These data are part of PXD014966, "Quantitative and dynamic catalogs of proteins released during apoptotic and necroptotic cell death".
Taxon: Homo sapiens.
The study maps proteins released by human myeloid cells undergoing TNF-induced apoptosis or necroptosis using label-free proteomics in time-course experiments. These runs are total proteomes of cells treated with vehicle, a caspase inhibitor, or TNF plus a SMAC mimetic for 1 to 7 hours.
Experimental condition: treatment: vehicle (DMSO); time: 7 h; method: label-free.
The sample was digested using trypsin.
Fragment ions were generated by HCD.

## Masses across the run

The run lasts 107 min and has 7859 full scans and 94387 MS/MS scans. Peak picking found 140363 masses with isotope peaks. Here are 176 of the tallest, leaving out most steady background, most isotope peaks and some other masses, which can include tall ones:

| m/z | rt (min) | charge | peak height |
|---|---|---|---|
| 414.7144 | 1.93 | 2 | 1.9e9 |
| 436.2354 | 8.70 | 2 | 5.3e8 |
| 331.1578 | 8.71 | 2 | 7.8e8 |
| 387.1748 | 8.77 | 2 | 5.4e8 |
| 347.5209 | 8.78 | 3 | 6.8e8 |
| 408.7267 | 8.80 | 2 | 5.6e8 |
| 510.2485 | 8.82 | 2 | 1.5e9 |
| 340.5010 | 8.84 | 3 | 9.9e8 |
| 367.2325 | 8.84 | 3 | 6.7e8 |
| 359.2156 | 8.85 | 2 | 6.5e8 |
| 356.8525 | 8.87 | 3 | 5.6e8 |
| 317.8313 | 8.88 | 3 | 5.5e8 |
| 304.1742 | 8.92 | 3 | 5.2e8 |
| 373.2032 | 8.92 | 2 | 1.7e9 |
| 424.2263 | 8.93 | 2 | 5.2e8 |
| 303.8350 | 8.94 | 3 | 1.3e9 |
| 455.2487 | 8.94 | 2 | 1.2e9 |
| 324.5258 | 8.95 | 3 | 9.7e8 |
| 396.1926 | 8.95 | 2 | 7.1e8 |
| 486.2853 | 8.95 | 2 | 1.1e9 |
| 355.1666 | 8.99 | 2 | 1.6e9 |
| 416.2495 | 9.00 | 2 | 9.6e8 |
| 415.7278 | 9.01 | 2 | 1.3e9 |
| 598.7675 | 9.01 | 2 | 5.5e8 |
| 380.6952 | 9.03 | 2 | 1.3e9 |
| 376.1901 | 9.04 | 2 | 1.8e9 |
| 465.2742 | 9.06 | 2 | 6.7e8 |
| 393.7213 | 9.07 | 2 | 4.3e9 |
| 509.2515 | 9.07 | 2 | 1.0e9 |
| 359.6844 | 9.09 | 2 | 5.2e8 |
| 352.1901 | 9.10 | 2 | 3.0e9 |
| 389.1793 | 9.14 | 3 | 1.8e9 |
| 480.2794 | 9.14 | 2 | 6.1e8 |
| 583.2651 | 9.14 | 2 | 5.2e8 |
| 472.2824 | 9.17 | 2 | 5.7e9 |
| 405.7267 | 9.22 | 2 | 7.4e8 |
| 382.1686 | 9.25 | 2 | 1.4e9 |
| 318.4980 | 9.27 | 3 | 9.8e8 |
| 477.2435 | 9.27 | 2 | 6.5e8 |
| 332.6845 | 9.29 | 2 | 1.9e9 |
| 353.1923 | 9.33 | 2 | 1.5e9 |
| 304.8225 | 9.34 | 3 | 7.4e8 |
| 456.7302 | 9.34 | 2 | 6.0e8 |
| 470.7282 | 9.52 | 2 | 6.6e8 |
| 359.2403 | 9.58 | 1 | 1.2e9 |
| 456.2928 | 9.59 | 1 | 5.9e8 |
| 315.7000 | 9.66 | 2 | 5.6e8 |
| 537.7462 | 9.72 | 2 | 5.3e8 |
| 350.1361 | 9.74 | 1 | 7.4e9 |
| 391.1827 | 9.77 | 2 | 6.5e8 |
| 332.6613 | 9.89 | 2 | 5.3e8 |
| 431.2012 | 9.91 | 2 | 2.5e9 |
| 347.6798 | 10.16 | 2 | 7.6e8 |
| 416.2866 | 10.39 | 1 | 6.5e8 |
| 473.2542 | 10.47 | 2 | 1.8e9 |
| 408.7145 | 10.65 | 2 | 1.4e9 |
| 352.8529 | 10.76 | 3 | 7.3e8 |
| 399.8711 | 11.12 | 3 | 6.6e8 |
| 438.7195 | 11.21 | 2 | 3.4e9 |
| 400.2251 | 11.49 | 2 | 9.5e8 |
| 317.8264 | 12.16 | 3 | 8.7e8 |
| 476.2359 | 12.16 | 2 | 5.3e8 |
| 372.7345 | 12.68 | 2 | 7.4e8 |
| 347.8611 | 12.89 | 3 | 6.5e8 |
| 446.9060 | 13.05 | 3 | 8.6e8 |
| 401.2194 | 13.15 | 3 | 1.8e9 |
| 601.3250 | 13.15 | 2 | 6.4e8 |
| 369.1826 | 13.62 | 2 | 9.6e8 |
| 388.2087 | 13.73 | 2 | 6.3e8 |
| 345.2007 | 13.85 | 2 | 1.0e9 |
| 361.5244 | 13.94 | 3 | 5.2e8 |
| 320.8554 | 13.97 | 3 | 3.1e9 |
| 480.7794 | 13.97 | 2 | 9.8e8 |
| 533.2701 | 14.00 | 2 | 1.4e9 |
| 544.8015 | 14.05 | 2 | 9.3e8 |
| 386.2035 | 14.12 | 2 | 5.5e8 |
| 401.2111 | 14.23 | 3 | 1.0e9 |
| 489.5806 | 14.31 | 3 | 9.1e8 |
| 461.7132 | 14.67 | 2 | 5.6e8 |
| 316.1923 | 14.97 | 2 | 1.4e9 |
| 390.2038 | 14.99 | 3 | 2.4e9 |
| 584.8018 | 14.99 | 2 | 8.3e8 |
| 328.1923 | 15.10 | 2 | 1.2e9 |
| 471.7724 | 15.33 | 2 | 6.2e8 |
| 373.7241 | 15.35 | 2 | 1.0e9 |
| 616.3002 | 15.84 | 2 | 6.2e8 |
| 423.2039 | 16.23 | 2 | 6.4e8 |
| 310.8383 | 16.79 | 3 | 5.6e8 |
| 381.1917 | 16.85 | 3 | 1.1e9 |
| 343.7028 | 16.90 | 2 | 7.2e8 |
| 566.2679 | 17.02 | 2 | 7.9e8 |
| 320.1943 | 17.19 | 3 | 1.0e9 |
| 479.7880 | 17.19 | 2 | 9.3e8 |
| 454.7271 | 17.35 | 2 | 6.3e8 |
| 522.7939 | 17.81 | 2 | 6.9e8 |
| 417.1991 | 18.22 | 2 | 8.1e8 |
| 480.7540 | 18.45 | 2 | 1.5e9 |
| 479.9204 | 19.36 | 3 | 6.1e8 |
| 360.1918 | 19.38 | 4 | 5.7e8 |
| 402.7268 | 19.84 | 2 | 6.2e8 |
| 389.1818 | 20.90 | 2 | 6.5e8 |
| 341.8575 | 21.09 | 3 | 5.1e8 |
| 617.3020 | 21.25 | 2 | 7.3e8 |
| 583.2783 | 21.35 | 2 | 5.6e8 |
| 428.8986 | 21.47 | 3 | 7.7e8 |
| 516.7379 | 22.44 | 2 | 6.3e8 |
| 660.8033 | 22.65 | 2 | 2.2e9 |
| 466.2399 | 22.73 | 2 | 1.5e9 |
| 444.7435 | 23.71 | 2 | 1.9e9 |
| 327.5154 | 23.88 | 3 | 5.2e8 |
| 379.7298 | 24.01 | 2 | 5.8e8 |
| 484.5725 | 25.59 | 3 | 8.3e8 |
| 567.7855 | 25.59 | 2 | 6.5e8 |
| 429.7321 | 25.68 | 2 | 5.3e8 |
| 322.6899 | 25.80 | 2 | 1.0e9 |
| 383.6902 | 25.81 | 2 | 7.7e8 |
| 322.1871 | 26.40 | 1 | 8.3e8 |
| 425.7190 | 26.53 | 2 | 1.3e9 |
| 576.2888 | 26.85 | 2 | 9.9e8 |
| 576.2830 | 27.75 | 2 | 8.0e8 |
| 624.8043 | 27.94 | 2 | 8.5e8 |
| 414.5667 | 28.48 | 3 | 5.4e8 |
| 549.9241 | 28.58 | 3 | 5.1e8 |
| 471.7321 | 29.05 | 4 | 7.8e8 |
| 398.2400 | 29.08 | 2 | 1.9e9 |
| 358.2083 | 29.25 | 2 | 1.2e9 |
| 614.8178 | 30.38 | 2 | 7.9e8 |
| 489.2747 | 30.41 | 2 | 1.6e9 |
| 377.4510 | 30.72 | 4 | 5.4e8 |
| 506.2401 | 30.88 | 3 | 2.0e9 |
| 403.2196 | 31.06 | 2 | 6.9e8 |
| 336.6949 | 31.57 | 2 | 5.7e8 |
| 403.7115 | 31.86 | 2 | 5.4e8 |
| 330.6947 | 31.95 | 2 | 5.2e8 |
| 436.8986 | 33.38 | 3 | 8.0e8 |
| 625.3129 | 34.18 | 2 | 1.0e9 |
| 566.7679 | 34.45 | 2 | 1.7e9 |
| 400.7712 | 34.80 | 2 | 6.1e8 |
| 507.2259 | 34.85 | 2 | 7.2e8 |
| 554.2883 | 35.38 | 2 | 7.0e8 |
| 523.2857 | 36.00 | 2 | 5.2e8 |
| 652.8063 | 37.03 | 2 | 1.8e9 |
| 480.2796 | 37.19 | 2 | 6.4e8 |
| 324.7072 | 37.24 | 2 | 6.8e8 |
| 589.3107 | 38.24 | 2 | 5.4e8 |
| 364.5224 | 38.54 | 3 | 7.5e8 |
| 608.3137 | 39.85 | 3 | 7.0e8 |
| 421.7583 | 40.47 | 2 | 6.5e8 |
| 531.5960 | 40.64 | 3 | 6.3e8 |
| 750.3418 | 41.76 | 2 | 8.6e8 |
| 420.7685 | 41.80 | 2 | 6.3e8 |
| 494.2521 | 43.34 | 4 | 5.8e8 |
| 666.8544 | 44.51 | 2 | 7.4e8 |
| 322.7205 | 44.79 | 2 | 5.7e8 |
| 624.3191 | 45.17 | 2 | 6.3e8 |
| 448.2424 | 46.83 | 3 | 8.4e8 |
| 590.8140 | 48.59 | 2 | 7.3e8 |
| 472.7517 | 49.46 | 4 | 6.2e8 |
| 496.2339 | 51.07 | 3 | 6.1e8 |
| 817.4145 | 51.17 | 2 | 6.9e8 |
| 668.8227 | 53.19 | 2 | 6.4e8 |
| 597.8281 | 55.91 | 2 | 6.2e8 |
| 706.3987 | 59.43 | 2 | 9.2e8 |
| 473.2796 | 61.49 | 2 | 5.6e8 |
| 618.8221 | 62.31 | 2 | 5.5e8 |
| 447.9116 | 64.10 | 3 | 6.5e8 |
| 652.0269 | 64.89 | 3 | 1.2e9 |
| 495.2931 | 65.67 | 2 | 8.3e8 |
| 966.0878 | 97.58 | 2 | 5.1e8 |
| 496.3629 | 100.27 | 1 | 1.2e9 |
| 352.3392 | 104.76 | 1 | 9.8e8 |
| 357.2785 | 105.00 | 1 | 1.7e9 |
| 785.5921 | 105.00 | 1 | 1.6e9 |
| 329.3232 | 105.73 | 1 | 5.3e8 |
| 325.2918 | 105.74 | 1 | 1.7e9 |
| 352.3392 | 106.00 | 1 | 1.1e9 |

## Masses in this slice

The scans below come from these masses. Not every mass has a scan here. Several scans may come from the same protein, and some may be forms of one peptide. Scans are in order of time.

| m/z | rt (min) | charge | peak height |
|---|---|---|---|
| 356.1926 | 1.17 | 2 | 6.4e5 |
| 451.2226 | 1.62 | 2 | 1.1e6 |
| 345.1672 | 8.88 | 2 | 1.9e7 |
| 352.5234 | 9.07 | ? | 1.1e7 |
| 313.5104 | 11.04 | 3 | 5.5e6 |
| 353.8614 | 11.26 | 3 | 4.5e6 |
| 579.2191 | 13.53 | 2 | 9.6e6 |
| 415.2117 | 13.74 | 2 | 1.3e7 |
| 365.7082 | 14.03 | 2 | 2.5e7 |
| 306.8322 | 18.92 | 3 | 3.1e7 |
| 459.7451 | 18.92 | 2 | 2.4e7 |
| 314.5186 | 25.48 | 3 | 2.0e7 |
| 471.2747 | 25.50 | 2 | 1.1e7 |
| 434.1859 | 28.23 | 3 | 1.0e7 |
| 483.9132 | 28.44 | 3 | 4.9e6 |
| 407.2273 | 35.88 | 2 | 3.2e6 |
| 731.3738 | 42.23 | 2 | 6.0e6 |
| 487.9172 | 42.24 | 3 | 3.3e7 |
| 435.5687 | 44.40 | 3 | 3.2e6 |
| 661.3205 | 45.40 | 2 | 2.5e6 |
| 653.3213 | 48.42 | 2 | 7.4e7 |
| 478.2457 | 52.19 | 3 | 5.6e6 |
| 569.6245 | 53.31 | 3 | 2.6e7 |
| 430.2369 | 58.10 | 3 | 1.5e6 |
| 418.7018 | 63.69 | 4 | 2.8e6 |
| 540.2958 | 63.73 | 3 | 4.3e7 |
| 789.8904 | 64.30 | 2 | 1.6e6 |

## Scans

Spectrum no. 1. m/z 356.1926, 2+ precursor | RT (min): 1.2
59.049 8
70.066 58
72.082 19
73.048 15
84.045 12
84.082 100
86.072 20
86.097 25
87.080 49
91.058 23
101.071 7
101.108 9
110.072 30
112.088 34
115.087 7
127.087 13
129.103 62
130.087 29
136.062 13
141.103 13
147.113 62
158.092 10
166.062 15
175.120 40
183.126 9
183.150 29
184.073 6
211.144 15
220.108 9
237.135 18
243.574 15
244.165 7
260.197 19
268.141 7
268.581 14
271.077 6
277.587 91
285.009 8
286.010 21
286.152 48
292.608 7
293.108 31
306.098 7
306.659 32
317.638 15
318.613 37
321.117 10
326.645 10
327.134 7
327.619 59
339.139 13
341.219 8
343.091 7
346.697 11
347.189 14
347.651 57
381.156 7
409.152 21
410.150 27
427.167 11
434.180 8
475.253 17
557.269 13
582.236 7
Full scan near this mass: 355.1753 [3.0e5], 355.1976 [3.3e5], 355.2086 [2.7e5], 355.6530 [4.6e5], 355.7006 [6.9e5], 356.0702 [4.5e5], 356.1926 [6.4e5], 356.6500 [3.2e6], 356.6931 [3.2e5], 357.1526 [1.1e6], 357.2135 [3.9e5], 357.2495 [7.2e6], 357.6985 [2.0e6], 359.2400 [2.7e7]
Hits:
#1 VHAAADK - highly likely, 95%
Peak annotations: y1 at 147.113, y5 at 475.253, y6^2+ at 306.659, b2 at 237.135, y1-H2O at 129.103, y1-NH3 at 130.087, precursor-H2O^2+ at 347.189, V immonium at 72.082, K-NH3 immonium at 84.082, K immonium at 101.108, H immonium at 110.072

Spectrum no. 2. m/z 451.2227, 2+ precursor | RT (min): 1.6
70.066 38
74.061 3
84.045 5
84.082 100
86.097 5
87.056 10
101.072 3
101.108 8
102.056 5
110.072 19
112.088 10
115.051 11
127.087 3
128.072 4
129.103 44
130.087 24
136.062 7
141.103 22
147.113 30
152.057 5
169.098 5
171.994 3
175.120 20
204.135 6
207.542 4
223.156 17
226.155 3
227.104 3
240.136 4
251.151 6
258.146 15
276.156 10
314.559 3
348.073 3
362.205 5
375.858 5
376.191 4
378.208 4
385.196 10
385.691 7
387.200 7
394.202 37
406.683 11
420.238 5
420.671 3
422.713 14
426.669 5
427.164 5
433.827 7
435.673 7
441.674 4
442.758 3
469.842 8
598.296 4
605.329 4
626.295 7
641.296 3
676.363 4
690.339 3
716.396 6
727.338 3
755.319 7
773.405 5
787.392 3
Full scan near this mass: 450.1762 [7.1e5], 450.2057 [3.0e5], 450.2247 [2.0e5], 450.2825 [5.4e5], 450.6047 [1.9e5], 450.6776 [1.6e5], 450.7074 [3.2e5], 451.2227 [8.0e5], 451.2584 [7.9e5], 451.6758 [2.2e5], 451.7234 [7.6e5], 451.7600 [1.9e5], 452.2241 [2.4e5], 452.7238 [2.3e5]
Hits:
#1 GGPEREEK - almost certain, 98%
Peak annotations: y1 at 147.113, y2 at 276.156, y5 at 690.339, y6 at 787.392, y6^2+ at 394.202, y7^2+ at 422.713, b2 at 115.051, b6 at 626.295, b7 at 755.319, y1-H2O at 129.103, y1-NH3 at 130.087, y2-H2O at 258.146, y6-H2O^2+ at 385.196, y6-NH3^2+ at 385.691, a2 at 87.056, a6 at 598.296, a7 at 727.338, P immonium at 70.066, E-H2O immonium at 84.045, K-NH3 immonium at 84.082, K immonium at 101.108, E immonium at 102.056, R-NH3 immonium at 112.088

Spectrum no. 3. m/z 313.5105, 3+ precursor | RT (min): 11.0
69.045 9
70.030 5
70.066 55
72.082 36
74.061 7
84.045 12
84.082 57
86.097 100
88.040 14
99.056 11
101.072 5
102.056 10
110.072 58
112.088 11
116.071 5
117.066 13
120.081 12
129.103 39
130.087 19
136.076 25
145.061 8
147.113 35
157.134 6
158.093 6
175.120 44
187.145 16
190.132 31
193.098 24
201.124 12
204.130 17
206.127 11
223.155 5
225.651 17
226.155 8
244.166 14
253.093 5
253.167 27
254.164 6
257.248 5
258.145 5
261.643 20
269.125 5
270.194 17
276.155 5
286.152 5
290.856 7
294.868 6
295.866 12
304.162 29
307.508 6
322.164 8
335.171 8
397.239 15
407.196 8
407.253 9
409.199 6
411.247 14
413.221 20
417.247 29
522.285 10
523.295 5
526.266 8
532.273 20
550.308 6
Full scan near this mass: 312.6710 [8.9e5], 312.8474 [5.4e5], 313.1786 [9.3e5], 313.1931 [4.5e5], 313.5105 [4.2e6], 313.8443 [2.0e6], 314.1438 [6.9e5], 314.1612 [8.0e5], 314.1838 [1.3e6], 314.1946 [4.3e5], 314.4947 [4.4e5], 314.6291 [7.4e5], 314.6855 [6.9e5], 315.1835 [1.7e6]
Hits:
#1 LRHDLER - about even, 50%
#2 LRHDIER - about even, 50%
The sequence fits with Ile and with Leu.
Peak annotations, assuming the first: y1 at 175.120, y2 at 304.162, y3 at 417.247, y4 at 532.273, y5^2+ at 335.171, y6^2+ at 413.221, b2 at 270.194, b3 at 407.253, b3^2+ at 204.130, b4 at 522.285, b4^2+ at 261.643, y1-NH3 at 158.093, y2-H2O at 286.152, b2-NH3 at 253.167, precursor-H2O^3+ at 307.508, E-H2O immonium at 84.045, L/I immonium at 86.097, D immonium at 88.040, E immonium at 102.056, H immonium at 110.072, R-NH3 immonium at 112.088

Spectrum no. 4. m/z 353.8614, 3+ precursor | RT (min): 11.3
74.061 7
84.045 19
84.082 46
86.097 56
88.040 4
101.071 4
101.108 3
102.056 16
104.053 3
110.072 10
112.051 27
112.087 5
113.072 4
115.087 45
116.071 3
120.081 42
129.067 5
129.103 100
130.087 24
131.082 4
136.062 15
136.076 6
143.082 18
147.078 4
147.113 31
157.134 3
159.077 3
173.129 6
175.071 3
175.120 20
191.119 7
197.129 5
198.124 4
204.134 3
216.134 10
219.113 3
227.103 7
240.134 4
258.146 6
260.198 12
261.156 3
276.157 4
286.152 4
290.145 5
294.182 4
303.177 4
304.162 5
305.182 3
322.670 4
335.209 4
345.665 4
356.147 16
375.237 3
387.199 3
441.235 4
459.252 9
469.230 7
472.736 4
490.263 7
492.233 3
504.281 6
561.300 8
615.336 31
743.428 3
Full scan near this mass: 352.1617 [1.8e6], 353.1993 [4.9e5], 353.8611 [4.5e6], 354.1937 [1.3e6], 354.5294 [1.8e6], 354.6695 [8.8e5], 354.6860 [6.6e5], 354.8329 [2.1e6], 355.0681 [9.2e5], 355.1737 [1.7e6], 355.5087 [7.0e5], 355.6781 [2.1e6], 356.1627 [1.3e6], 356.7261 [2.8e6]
Hits:
#1 AASSKPEEIK - almost certain, 99%
Peak annotations: y1 at 147.113, y1^2+ at 74.061, y2 at 260.198, y5 at 615.336, y6 at 743.428, y8^2+ at 459.252, b2 at 143.082, y1-H2O at 129.103, y1-NH3 at 130.087, a2 at 115.087, internal-PEE at 356.147, internal-PEEI at 469.230, E-H2O immonium at 84.045, K-NH3 immonium at 84.082, L/I immonium at 86.097, K immonium at 101.108, E immonium at 102.056

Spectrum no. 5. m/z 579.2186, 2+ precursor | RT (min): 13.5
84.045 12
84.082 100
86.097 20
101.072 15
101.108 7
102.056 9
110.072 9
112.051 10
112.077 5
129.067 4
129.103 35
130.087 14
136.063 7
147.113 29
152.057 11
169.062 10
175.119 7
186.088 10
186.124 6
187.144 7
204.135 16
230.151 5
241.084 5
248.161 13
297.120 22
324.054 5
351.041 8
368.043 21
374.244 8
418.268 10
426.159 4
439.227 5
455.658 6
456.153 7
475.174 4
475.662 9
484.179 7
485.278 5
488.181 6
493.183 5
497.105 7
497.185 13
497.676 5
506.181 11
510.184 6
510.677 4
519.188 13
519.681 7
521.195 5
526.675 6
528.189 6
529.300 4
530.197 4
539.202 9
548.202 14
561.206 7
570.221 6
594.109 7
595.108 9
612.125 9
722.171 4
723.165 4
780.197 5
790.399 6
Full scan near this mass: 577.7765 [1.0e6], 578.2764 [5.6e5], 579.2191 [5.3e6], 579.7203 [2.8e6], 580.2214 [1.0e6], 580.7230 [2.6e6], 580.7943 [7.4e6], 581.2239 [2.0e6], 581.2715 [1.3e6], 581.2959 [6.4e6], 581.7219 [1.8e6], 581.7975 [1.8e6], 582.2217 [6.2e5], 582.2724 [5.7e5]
Hits:
#1 EGQEDQGLTK with an iron(III) ion in place of three protons (+52.911 Da); the site is not settled - about even, 40%
Peak annotations: y1 at 147.113, y2 at 248.161, y4 at 418.268, y7 at 790.399, b3 at 368.043, y1-H2O at 129.103, y1-NH3 at 130.087, y2-H2O at 230.151, y5-NH3 at 529.300, E-H2O immonium at 84.045, K-NH3 immonium at 84.082, L/I immonium at 86.097, Q immonium at 101.072, K immonium at 101.108, E immonium at 102.056

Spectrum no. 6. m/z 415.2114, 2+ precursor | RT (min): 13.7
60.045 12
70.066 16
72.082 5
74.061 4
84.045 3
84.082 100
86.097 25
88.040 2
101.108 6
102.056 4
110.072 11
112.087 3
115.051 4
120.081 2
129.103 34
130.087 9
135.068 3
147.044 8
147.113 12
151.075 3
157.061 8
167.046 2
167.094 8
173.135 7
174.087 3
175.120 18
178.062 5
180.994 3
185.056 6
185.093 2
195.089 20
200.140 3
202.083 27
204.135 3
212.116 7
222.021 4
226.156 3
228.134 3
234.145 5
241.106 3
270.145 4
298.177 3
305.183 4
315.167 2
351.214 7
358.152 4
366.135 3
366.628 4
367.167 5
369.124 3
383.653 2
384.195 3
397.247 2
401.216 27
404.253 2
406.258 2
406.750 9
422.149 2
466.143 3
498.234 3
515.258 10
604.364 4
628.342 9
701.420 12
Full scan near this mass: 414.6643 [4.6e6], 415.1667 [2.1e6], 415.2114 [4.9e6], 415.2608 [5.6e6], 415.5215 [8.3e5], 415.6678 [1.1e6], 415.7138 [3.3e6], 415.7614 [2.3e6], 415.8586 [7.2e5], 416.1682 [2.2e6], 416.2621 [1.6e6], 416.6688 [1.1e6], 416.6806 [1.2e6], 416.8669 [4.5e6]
Hits:
#1 SNLNPER - highly likely, 90%
Peak annotations: y1 at 175.120, y3 at 401.216, y4 at 515.258, y5 at 628.342, b2 at 202.083, b3 at 315.167, y4-NH3 at 498.234, b2-NH3 at 185.056, a1 at 60.045, a2 at 174.087, P immonium at 70.066, E-H2O immonium at 84.045, L/I immonium at 86.097, E immonium at 102.056, R-NH3 immonium at 112.087

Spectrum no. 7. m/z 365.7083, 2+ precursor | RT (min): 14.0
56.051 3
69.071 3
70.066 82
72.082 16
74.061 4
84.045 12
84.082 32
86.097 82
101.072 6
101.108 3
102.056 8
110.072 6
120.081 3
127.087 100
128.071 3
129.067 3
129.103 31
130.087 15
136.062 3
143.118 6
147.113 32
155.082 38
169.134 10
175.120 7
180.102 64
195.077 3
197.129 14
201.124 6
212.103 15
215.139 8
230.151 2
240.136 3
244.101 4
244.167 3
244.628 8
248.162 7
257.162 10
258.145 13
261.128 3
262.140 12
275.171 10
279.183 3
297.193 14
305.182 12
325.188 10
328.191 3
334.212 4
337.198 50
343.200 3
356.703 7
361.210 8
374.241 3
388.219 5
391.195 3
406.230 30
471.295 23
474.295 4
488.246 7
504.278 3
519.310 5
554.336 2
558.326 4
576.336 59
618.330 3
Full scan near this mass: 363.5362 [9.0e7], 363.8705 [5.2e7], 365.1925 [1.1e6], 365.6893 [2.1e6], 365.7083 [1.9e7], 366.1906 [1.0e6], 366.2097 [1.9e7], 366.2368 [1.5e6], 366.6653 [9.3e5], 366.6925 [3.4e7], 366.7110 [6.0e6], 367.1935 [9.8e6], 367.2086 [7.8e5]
Hits:
#1 GPGITGTK - almost certain, 99%
Peak annotations: y1 at 147.113, y2 at 248.162, y3 at 305.182, y4 at 406.230, y5 at 519.310, y6 at 576.336, y7^2+ at 337.198, b2 at 155.082, b3 at 212.103, b4 at 325.188, y1-H2O at 129.103, y1-NH3 at 130.087, y2-H2O at 230.151, y4-H2O at 388.219, y6-H2O at 558.326, y7-H2O^2+ at 328.191, a2 at 127.087, a4 at 297.193, precursor-H2O^2+ at 356.703, internal-IT-H2O at 197.129, internal-IT at 215.139, P immonium at 70.066, T immonium at 74.061, K-NH3 immonium at 84.082, L/I immonium at 86.097, K immonium at 101.108

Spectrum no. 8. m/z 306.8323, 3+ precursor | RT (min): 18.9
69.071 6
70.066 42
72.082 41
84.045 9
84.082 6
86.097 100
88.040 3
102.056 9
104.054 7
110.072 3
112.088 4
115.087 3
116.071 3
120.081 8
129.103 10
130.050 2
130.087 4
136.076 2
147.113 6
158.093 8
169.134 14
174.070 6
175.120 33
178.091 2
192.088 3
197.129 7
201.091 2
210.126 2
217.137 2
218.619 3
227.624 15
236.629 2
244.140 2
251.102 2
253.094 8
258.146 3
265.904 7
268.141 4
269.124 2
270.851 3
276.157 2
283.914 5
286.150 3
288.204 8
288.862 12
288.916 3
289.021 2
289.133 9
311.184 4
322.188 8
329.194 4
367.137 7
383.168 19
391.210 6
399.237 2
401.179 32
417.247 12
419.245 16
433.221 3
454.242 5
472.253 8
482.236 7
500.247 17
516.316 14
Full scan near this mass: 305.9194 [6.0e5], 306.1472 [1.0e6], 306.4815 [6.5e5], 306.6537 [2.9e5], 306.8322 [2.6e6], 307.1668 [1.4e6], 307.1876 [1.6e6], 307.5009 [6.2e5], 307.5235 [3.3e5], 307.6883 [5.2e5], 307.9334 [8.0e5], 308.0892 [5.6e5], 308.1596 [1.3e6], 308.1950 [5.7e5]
Hits:
#1 ERDVIMR - more likely than not, 75%
Peak annotations: y1 at 175.120, y3 at 419.245, y3^2+ at 210.126, b2 at 286.150, b3 at 401.179, b3^2+ at 201.091, b4 at 500.247, y1-NH3 at 158.093, y2-NH3 at 289.133, b2-H2O at 268.141, b2-NH3 at 269.124, b3-H2O at 383.168, b3-H2O^2+ at 192.088, b4-H2O at 482.236, a1 at 102.056, a4 at 472.253, V immonium at 72.082, E-H2O immonium at 84.045, L/I immonium at 86.097, D immonium at 88.040, M immonium at 104.054, R-NH3 immonium at 112.088

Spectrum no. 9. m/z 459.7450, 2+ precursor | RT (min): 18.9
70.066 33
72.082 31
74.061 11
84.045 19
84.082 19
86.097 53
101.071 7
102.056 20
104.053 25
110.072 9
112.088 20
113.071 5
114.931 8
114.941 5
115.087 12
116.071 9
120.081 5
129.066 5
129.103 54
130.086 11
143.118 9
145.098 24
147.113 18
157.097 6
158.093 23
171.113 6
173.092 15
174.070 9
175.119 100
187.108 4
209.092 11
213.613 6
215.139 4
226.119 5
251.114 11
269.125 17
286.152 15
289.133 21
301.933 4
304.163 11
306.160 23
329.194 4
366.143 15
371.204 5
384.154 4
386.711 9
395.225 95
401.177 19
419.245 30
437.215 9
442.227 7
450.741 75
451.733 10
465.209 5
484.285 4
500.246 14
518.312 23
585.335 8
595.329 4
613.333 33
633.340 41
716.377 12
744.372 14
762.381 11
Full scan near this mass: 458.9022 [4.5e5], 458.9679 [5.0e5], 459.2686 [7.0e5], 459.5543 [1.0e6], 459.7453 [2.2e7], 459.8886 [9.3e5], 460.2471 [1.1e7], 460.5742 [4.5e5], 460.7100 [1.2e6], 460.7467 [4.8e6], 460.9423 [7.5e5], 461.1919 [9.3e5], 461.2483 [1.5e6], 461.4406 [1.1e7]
Hits:
#1 ERDVIMR - almost certain, 99%
Peak annotations: y1 at 175.119, y2 at 306.160, y3 at 419.245, y4 at 518.312, y5 at 633.340, y6^2+ at 395.225, b2 at 286.152, b3 at 401.177, b4 at 500.246, b5 at 613.333, b6 at 744.372, y1-NH3 at 158.093, y2-NH3 at 289.133, y6-NH3^2+ at 386.711, b2-NH3 at 269.125, b3-NH3 at 384.154, a1 at 102.056, a5 at 585.335, a6 at 716.377, precursor-H2O^2+ at 450.741, internal-RDV at 371.204, internal-RDVI at 484.285, V immonium at 72.082, E-H2O immonium at 84.045, L/I immonium at 86.097, M immonium at 104.053, R-NH3 immonium at 112.088

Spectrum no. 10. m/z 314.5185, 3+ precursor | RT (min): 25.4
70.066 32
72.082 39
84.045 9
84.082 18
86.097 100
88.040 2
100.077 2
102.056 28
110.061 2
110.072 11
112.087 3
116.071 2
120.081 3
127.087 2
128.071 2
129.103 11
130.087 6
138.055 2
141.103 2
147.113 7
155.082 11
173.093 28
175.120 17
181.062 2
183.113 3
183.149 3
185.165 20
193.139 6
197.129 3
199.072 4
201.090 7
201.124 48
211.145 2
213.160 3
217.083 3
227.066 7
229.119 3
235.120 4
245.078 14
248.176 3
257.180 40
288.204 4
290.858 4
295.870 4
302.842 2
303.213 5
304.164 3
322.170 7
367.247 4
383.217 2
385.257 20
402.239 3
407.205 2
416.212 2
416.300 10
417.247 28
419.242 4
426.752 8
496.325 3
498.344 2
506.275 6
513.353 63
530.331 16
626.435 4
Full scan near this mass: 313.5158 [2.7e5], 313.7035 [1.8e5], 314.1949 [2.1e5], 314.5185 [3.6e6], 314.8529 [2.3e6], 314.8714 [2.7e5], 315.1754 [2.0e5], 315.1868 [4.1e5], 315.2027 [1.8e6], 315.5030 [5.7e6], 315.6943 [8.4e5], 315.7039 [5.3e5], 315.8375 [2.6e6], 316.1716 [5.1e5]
Hits:
#1 AEDLPLRK - almost certain, 99%
Peak annotations: y1 at 147.113, y2 at 303.213, y3 at 416.300, y4 at 513.353, y4^2+ at 257.180, y5 at 626.435, b2 at 201.090, y1-H2O at 129.103, y1-NH3 at 130.087, y4-NH3 at 496.325, y7-H2O^2+ at 426.752, a2 at 173.093, internal-LP-CO at 183.149, internal-DL-CO at 201.124, internal-LP at 211.145, internal-ED-CO at 217.083, internal-ED-H2O at 227.066, internal-DL at 229.119, internal-ED at 245.078, internal-PLR at 367.247, P immonium at 70.066, E-H2O immonium at 84.045, K-NH3 immonium at 84.082, L/I immonium at 86.097, D immonium at 88.040, E immonium at 102.056, R-NH3 immonium at 112.087

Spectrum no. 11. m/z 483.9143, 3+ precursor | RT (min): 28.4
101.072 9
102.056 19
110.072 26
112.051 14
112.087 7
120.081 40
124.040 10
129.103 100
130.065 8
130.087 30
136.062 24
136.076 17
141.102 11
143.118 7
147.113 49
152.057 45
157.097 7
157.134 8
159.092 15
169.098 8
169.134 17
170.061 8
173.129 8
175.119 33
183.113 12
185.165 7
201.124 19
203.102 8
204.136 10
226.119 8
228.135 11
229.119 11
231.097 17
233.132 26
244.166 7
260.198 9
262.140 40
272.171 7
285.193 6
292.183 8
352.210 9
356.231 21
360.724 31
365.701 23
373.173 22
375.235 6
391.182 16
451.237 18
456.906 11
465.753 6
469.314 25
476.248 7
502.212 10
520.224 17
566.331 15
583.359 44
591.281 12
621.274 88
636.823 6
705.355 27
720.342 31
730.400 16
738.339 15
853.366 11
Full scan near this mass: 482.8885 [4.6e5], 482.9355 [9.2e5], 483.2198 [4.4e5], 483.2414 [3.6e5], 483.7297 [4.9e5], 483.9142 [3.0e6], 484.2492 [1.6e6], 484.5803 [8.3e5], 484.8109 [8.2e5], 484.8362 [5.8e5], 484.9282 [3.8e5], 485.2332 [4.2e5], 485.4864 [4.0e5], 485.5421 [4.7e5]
Hits:
#1 KGVAINM(ox)VTEEDK - almost certain, 99%
Peak annotations: y1 at 147.113, y2 at 262.140, y3 at 391.182, y4 at 520.224, y5 at 621.274, y6 at 720.342, b3 at 285.193, b4 at 356.231, b5 at 469.314, b6 at 583.359, b6^2+ at 292.183, b7 at 730.400, b7^2+ at 365.701, b9^2+ at 465.753, y1-H2O at 129.103, y1-NH3 at 130.087, y3-H2O at 373.173, y4-H2O at 502.212, b2-NH3 at 169.098, b6-NH3 at 566.331, internal-GVA at 228.135, E immonium at 102.056

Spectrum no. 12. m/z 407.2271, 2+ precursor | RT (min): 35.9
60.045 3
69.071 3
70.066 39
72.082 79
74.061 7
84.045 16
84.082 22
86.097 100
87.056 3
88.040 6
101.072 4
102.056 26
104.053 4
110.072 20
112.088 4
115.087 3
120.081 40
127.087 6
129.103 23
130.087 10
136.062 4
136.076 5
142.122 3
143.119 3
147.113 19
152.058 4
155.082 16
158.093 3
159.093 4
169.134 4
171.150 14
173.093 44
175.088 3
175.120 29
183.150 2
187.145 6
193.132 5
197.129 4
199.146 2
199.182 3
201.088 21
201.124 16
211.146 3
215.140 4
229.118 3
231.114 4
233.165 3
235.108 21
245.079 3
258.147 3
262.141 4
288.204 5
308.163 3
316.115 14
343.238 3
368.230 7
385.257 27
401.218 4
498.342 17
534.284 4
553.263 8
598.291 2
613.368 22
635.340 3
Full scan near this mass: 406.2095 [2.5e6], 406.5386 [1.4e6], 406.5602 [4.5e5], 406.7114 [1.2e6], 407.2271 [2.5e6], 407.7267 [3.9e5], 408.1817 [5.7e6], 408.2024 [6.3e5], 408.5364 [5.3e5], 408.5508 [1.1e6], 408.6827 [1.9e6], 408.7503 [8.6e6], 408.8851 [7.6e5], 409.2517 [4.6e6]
Compared with scan 10, the neutral mass is about 128.09 Da lighter. Recurring here: scan 10's b2. Shifted by that mass: that scan's y2 to 175.120 (y1 here), y3 to 288.204 (y2 here), y4 to 385.257 (y3 here), y5 to 498.342 (y4 here).
Hits:
#1 AEDLPLR - highly likely, 95%
Peak annotations: y1 at 175.120, y2 at 288.204, y3 at 385.257, y4 at 498.342, y5 at 613.368, b2 at 201.088, b3 at 316.115, y1-NH3 at 158.093, y3-NH3 at 368.230, a2 at 173.093, internal-LP-CO at 183.150, internal-DL-CO at 201.124, internal-LP at 211.146, internal-DL at 229.118, internal-ED at 245.079, P immonium at 70.066, E-H2O immonium at 84.045, L/I immonium at 86.097, D immonium at 88.040, E immonium at 102.056, R-NH3 immonium at 112.088

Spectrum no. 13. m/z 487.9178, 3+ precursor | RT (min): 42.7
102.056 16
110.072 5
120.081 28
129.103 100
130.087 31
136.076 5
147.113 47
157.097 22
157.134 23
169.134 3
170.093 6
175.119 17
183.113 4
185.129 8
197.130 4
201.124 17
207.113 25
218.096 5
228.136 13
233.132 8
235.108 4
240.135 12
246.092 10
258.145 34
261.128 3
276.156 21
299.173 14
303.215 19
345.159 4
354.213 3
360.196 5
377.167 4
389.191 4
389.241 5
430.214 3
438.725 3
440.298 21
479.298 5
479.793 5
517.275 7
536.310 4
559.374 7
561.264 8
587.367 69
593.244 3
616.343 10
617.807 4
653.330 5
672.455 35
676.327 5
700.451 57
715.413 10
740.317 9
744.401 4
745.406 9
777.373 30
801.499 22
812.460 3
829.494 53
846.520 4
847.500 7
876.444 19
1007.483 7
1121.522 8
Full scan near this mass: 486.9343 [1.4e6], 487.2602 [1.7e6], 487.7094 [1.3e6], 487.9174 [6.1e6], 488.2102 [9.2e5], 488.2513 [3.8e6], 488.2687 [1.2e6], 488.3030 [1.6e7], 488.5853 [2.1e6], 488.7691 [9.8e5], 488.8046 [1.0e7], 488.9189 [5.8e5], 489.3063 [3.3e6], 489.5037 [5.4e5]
Hits:
#1 GVAINMVTEEDKR - almost certain, 99%
Peak annotations: y1 at 175.119, y2 at 303.215, y5 at 676.327, y6 at 777.373, y6^2+ at 389.191, y7 at 876.444, y7^2+ at 438.725, y8 at 1007.483, y9 at 1121.522, y9^2+ at 561.264, y10^2+ at 617.807, y11^2+ at 653.330, b2 at 157.097, b3 at 228.136, y7-NH3^2+ at 430.214, a2 at 129.103, internal-AIN at 299.173, internal-NMV at 345.159, E immonium at 102.056

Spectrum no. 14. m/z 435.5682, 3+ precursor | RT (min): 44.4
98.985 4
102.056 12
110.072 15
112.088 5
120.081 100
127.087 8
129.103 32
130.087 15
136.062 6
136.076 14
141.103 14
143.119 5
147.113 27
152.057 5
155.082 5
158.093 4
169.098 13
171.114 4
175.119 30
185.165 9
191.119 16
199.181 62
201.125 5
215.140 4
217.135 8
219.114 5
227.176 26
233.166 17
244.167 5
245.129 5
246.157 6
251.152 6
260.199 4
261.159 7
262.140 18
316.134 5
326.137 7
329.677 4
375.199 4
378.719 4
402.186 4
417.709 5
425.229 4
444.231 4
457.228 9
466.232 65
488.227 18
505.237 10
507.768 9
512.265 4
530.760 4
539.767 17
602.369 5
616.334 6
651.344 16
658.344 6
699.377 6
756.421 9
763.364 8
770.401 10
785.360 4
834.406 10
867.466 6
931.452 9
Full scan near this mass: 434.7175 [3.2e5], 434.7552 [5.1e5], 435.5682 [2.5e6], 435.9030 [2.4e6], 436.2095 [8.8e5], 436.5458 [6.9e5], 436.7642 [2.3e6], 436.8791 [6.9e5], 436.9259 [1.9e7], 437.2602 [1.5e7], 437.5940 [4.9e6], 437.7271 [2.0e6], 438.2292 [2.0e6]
Hits:
#1 LLFPAM(ox)KPEDK - almost certain, 99%
Peak annotations: y1 at 147.113, y2 at 262.140, y4 at 488.227, y5 at 616.334, y6 at 763.364, y7 at 834.406, y7^2+ at 417.709, y8 at 931.452, y8^2+ at 466.232, y9^2+ at 539.767, b2 at 227.176, y1-H2O at 129.103, y1-NH3 at 130.087, y7-CH4SO at 770.401, y8-H2O^2+ at 457.228, y9-CH4SO^2+ at 507.768, y9-H2O^2+ at 530.760, a2 at 199.181, internal-PA-CO at 141.103, internal-PA at 169.098, internal-FP-CO at 217.135, internal-LF-CO at 233.166, internal-FP at 245.129, internal-LF at 261.159, internal-PAM(ox) at 316.134, internal-PAM(ox)K at 444.231, E immonium at 102.056, F immonium at 120.081

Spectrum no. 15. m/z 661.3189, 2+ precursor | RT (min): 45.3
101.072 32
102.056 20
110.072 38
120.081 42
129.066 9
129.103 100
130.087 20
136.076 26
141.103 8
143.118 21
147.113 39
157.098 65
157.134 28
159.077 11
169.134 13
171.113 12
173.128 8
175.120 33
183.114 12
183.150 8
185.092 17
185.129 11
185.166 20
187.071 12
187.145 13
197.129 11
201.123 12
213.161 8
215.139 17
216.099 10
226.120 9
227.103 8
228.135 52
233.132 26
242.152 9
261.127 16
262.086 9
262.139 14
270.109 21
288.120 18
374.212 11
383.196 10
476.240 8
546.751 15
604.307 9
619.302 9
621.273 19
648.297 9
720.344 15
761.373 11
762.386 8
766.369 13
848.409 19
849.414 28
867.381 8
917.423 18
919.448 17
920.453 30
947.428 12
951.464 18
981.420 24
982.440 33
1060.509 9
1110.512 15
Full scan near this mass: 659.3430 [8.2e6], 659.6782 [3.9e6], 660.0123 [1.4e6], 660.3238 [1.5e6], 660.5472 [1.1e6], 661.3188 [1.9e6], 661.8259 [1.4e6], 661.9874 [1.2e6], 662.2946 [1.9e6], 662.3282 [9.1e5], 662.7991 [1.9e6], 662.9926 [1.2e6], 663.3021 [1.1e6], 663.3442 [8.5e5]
Against scan 11, this peptide measures about 128.10 Da lighter. Shared peaks include that scan's y1, y2, y5 and y6. Shifted by that mass: scan 11's b3 to 157.098 (b2 here), b4 to 228.135 (b3 here).
Hits:
#1 GVAINM(ox)VTEEDK - almost certain, 99%
Peak annotations: y1 at 147.113, y2 at 262.139, y5 at 621.273, y6 at 720.344, y7 at 867.381, y8 at 981.420, b2 at 157.098, b3 at 228.135, b10 at 1060.509, y1-NH3 at 130.087, y8-CH4SO at 917.423, a2 at 129.103, E immonium at 102.056

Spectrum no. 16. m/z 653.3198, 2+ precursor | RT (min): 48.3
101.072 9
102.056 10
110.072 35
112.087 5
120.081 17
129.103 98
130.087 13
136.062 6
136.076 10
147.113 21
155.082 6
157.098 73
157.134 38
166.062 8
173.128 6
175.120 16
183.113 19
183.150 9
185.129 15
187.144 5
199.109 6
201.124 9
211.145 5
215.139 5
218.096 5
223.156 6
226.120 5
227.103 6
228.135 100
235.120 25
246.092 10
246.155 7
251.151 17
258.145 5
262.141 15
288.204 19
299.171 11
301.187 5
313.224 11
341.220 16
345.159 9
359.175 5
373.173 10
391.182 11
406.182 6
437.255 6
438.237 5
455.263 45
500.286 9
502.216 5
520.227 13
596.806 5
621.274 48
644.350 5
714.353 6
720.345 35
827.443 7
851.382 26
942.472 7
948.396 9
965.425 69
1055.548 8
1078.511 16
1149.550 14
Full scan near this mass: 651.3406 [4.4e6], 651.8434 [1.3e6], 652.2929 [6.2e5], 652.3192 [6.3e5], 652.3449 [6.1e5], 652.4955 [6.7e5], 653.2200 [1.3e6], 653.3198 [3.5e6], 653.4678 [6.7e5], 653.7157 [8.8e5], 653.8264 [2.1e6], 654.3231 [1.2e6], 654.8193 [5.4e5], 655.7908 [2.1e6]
Compared with scan 15, this peptide measures about 16.00 Da lighter. Recurring here: scan 15's b2, b3, y1, y2, y5 and y6. Shifted by that mass: scan 15's y7 to 851.382, y8 to 965.425.
Hits:
#1 GVAINMVTEEDK - almost certain, 99%
Peak annotations: y1 at 147.113, y2 at 262.141, y3 at 391.182, y4 at 520.227, y5 at 621.274, y6 at 720.345, y7 at 851.382, y8 at 965.425, y9 at 1078.511, y10 at 1149.550, b2 at 157.098, b3 at 228.135, b4 at 341.220, b5 at 455.263, y1-NH3 at 130.087, y3-H2O at 373.173, y4-H2O at 502.216, y8-NH3 at 948.396, b5-H2O at 437.255, b5-NH3 at 438.237, a2 at 129.103, a4 at 313.224, internal-AI-CO at 157.134, internal-VT-CO at 173.128, internal-VT-H2O at 183.113, internal-AI at 185.129, internal-VT at 201.124, internal-NM-CO at 218.096, internal-NM at 246.092, internal-AIN at 299.171, internal-NMV at 345.159, internal-INM at 359.175, E immonium at 102.056
Probable second peptide in the scan: IHIDLPNEQAR/2 at m/z 653.35, with y1 at 175.120, y2 at 246.155, b2 at 251.151, y6 at 714.353, y7 at 827.443, y8 at 942.472, y9 at 1055.548

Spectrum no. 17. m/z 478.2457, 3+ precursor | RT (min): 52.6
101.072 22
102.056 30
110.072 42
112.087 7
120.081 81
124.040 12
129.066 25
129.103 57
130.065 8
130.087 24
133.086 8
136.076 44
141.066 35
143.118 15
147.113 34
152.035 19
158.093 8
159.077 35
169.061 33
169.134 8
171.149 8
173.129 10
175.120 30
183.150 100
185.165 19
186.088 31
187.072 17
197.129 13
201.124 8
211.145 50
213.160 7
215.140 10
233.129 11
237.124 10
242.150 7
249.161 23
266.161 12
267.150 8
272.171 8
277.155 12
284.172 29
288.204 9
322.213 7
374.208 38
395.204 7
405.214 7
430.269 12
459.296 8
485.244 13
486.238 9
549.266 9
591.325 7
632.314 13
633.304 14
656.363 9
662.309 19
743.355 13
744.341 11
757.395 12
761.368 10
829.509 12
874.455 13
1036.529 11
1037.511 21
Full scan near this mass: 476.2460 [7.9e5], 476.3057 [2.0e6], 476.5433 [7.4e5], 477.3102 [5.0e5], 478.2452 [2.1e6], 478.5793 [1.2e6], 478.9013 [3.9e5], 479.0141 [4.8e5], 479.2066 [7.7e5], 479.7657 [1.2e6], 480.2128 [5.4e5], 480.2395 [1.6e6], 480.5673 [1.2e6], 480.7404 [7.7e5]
Hits:
#1 GQPIYIQFSN(deam)HK - more likely than not, 65%
#2 GQPIYIQ(deam)FSNHK - less likely, 30%
Localization is not certain.
Peak annotations, assuming the first: y1 at 147.113, y2 at 284.172, y4 at 486.238, y5 at 633.304, y6 at 761.368, y7 at 874.455, y8 at 1037.511, b2 at 186.088, y1-H2O at 129.103, y1-NH3 at 130.087, y2-H2O at 266.161, y2-NH3 at 267.150, y6-H2O at 743.355, y6-NH3 at 744.341, b2-NH3 at 169.061, a2 at 158.093, internal-PIY at 374.208, internal-YIQ at 405.214, Q immonium at 101.072, H immonium at 110.072, F immonium at 120.081, Y immonium at 136.076

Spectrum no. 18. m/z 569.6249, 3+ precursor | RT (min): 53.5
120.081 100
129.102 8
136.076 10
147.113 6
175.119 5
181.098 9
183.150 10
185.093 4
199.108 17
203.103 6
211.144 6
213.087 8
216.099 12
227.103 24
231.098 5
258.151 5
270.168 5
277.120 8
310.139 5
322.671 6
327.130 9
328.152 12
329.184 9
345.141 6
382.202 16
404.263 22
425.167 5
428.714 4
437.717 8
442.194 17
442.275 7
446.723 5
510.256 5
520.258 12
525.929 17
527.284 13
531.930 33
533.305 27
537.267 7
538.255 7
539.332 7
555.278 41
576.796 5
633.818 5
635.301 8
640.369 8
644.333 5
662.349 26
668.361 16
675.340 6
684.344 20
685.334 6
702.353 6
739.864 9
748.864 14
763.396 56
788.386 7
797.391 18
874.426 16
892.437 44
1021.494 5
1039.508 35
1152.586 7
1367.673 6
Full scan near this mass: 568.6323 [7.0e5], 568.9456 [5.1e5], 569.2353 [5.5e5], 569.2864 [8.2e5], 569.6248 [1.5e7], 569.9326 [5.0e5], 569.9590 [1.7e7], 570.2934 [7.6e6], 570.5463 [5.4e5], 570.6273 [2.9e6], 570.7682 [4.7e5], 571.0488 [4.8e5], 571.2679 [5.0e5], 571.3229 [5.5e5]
Hits:
#1 LPETNLFETEETRK - almost certain, 99%
Peak annotations: y1 at 147.113, y3 at 404.263, y4 at 533.305, y5 at 662.349, y6 at 763.396, y6^2+ at 382.202, y7 at 892.437, y7^2+ at 446.723, y8 at 1039.508, y8^2+ at 520.258, y9 at 1152.586, y9^2+ at 576.796, y10^2+ at 633.818, y11 at 1367.673, y11^2+ at 684.344, y12^2+ at 748.864, y13^2+ at 797.391, y13^3+ at 531.930, b2 at 211.144, b5 at 555.278, b6 at 668.361, y1-H2O at 129.102, y4-H2O^2+ at 258.151, y5-H2O at 644.333, y5-H2O^2+ at 322.671, y7-H2O at 874.426, y7-H2O^2+ at 437.717, y8-H2O at 1021.494, y11-H2O^2+ at 675.340, y12-H2O^2+ at 739.864, y13-H2O^2+ at 788.386, b5-H2O at 537.267, b5-NH3 at 538.255, a2 at 183.150, a5 at 527.284, a6 at 640.369, internal-PE-CO at 199.108, internal-ET-CO at 203.103, internal-ET-H2O at 213.087, internal-TN at 216.099, internal-PE at 227.103, internal-ET at 231.098, internal-FE at 277.120, internal-PET-H2O at 310.139, internal-ETN-H2O at 327.130, internal-PET at 328.152, internal-TNL at 329.184, internal-ETN at 345.141, internal-PETN at 442.194, F immonium at 120.081

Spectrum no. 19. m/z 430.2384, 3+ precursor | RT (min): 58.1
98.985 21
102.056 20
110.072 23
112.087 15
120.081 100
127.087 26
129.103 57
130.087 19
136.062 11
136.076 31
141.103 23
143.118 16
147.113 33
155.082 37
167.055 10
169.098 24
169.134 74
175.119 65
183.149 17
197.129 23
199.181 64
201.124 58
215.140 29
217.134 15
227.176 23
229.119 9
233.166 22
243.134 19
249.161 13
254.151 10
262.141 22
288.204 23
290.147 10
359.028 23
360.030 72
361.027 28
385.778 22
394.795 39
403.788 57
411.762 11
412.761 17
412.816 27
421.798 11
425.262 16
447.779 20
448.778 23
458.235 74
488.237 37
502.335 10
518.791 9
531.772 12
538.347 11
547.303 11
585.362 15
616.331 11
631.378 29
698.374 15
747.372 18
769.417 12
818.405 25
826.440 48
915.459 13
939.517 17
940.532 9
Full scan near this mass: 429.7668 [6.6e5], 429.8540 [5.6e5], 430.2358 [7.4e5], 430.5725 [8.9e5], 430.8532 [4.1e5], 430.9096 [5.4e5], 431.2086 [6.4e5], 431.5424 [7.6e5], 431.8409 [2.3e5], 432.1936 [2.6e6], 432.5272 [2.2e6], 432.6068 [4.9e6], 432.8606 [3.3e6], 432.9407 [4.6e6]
Against scan 14, this peptide measures about 15.99 Da lighter. Shared peaks include scan 14's b2, y1, y2, y4 and y5. Shifted by that mass, divided by the ion's charge: scan 14's y6 to 747.372, y7 to 818.405, y8 to 915.459, y8^2+ to 458.235, y9^2+ to 531.772.
Hits:
#1 LLFPAMKPEDK - almost certain, 99%
Peak annotations: y1 at 147.113, y2 at 262.141, y4 at 488.237, y5 at 616.331, y6 at 747.372, y7 at 818.405, y8 at 915.459, y8^2+ at 458.235, y9^2+ at 531.772, b2 at 227.176, y1-H2O at 129.103, y1-NH3 at 130.087, a2 at 199.181, E immonium at 102.056, F immonium at 120.081

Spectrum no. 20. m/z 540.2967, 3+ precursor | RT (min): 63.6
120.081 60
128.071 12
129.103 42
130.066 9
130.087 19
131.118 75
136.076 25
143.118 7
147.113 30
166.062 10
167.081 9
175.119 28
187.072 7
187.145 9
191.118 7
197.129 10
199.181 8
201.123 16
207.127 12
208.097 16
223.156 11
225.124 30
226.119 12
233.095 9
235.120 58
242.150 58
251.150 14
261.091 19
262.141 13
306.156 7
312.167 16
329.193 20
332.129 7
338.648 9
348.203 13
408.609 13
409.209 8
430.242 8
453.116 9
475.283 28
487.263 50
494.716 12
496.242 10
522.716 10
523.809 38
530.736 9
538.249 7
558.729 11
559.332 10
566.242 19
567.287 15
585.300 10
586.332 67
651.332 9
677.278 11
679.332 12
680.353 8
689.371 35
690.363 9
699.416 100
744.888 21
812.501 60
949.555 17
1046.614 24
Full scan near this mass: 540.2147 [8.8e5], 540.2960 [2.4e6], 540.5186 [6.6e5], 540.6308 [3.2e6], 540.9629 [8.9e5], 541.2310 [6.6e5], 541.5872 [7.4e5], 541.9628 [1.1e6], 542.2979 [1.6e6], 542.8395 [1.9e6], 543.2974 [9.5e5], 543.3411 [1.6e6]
Hits:
#1 LQMEAPHIIVGTPGR - almost certain, 99%
Peak annotations: y1 at 175.119, y3 at 329.193, y4 at 430.242, y5 at 487.263, y6 at 586.332, y7 at 699.416, y8 at 812.501, y9 at 949.555, y9^2+ at 475.283, y10 at 1046.614, y10^2+ at 523.809, y11^2+ at 559.332, y13^2+ at 689.371, b2 at 242.150, y3-NH3 at 312.167, y14-NH3^2+ at 744.888, b2-NH3 at 225.124, internal-HI-CO at 223.156, internal-ME-CO at 233.095, internal-PH at 235.120, internal-HI at 251.150, internal-ME at 261.091, internal-APH at 306.156, internal-MEA at 332.129, internal-PHI at 348.203

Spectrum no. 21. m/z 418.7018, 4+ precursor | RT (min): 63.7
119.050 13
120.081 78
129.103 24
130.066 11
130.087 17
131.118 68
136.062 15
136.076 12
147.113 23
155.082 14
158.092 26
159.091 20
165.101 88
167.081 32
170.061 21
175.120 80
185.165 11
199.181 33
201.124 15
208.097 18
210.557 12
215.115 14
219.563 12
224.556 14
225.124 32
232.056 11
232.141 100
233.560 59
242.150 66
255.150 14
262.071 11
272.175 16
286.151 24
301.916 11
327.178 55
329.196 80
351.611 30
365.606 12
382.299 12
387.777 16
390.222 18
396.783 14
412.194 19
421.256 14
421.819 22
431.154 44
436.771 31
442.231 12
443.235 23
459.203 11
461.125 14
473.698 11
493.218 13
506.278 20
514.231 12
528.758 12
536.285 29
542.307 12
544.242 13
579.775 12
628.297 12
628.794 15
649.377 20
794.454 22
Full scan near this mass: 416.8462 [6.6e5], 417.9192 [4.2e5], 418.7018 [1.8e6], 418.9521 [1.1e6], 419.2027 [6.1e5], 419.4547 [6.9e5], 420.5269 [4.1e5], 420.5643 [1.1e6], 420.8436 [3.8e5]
Hits: none found

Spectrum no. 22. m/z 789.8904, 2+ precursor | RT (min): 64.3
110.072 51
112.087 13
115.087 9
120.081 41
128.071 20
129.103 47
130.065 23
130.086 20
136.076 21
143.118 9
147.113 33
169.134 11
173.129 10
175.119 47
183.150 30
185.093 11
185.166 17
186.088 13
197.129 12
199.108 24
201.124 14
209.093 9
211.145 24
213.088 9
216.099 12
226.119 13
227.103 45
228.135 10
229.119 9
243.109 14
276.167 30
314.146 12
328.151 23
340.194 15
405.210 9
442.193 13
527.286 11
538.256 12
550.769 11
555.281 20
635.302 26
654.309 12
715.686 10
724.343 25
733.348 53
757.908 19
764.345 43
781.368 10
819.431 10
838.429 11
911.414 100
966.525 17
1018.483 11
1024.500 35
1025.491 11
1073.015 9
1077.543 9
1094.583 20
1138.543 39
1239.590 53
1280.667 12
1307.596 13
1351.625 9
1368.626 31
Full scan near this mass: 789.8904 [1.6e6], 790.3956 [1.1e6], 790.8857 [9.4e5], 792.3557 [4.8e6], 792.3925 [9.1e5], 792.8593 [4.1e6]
Relative to scan 18, this peptide measures about 128.09 Da lighter. Shared peaks include scan 18's b2 and b5. Shifted by that mass: that scan's y4 to 405.210 (y3 here), y6 to 635.302 (y5 here), y7 to 764.345 (y6 here), y8 to 911.414 (y7 here), y9 to 1024.500 (y8 here).
Hits:
#1 LPETNLFETEETR - highly likely, 90%
Peak annotations: y1 at 175.119, y2 at 276.167, y3 at 405.210, y5 at 635.302, y6 at 764.345, y7 at 911.414, y8 at 1024.500, y9 at 1138.543, y10 at 1239.590, y11 at 1368.626, y12^2+ at 733.348, b2 at 211.145, b5 at 555.281, y12-H2O^2+ at 724.343, b5-NH3 at 538.256, a2 at 183.150, a5 at 527.286, precursor-NH3^2+ at 781.368, internal-PE-CO at 199.108, internal-PE-H2O at 209.093, internal-TN at 216.099, internal-PE at 227.103, internal-NL at 228.135, internal-PET at 328.151, internal-PETN at 442.193, R-NH3 immonium at 112.087, F immonium at 120.081

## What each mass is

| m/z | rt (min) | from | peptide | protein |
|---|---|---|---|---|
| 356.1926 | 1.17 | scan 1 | VHAAADK | CCNT1 |
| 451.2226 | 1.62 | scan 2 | GGPEREEK | RBM10 |
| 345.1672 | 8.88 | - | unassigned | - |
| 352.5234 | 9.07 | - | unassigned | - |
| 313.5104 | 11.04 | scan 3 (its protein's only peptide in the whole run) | LRHDLER (I or L uncertain) | BCLAF3 (or a close relative) (rests on one peptide) |
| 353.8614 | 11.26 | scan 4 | AASSKPEEIK | CCNT1 |
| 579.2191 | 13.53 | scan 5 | EGQEDQGLTK with an iron(III) ion in place of three protons (+52.911 Da); the site is not settled (only a guess) | PTBP1 (or a close relative), if the peptide is right |
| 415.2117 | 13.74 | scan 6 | SNLNPER | PTBP1 |
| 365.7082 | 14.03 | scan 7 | GPGITGTK | RBM10 |
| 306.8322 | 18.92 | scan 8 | ERDVIMR (uncertain) | EIF4A1 (or a close relative), if the peptide is right |
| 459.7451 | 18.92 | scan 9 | ERDVIMR | EIF4A1 (or a close relative) |
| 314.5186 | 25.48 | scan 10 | AEDLPLRK | ESYT1 |
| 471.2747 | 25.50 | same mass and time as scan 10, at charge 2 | AEDLPLRK | ESYT1 |
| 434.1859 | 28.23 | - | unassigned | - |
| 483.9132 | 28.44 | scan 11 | KGVAINM(ox)VTEEDK | EIF4A1 |
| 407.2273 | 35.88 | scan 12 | AEDLPLR | ESYT1 (or a close relative) |
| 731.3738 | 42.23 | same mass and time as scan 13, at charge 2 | GVAINMVTEEDKR | EIF4A1 |
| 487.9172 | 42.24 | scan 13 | GVAINMVTEEDKR | EIF4A1 |
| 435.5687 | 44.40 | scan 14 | LLFPAM(ox)KPEDK | KARS1 |
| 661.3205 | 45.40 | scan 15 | GVAINM(ox)VTEEDK | EIF4A1 |
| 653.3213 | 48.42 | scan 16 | GVAINMVTEEDK | EIF4A1 |
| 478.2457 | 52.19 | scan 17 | GQPIYIQFSN(deam)HK (site uncertain) | PTBP1 |
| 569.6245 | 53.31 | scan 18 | LPETNLFETEETRK | KARS1 |
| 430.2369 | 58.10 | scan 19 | LLFPAMKPEDK | KARS1 |
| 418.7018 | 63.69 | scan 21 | unassigned | - |
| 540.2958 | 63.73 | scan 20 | LQMEAPHIIVGTPGR | EIF4A1 |
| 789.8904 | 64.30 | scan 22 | LPETNLFETEETR | KARS1 |

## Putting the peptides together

- Scans 1 and 4: 2 peptides of Cyclin-T1 (CCNT1, O60563). These scans cover residues 472-481 and 486-492 of its 726 residues.
- Scans 2 and 7: 2 peptides of RNA-binding protein 10 (RBM10, P98175). These scans cover residues 465-472 and 745-752 of its 930 residues.
- Scans 6 and 17: 2 peptides of Polypyrimidine tract-binding protein 1 (PTBP1, P26599). These scans cover residues 123-134 and 368-374 of its 557 residues. Scan 5 may belong here too.
- Scans 9, 11, 13, 15, 16 and 20: 5 peptides of Eukaryotic initiation factor 4A-I (EIF4A1, P60842). These scans cover residues 147-161, 310-316 and 369-382 of its 406 residues. 1 of the peptides could also come from a close relative. Scan 8 may belong here too.
- Scans 10 and 12: 2 peptides of Extended synaptotagmin-1 (ESYT1, Q9BSJ8). These scans cover residues 807-814 of its 1104 residues. 1 of the peptides could also come from a close relative.
- Scans 14, 18, 19 and 22: 3 peptides of Lysine--tRNA ligase (KARS1, Q15046). These scans cover residues 408-421 and 568-578 of its 597 residues.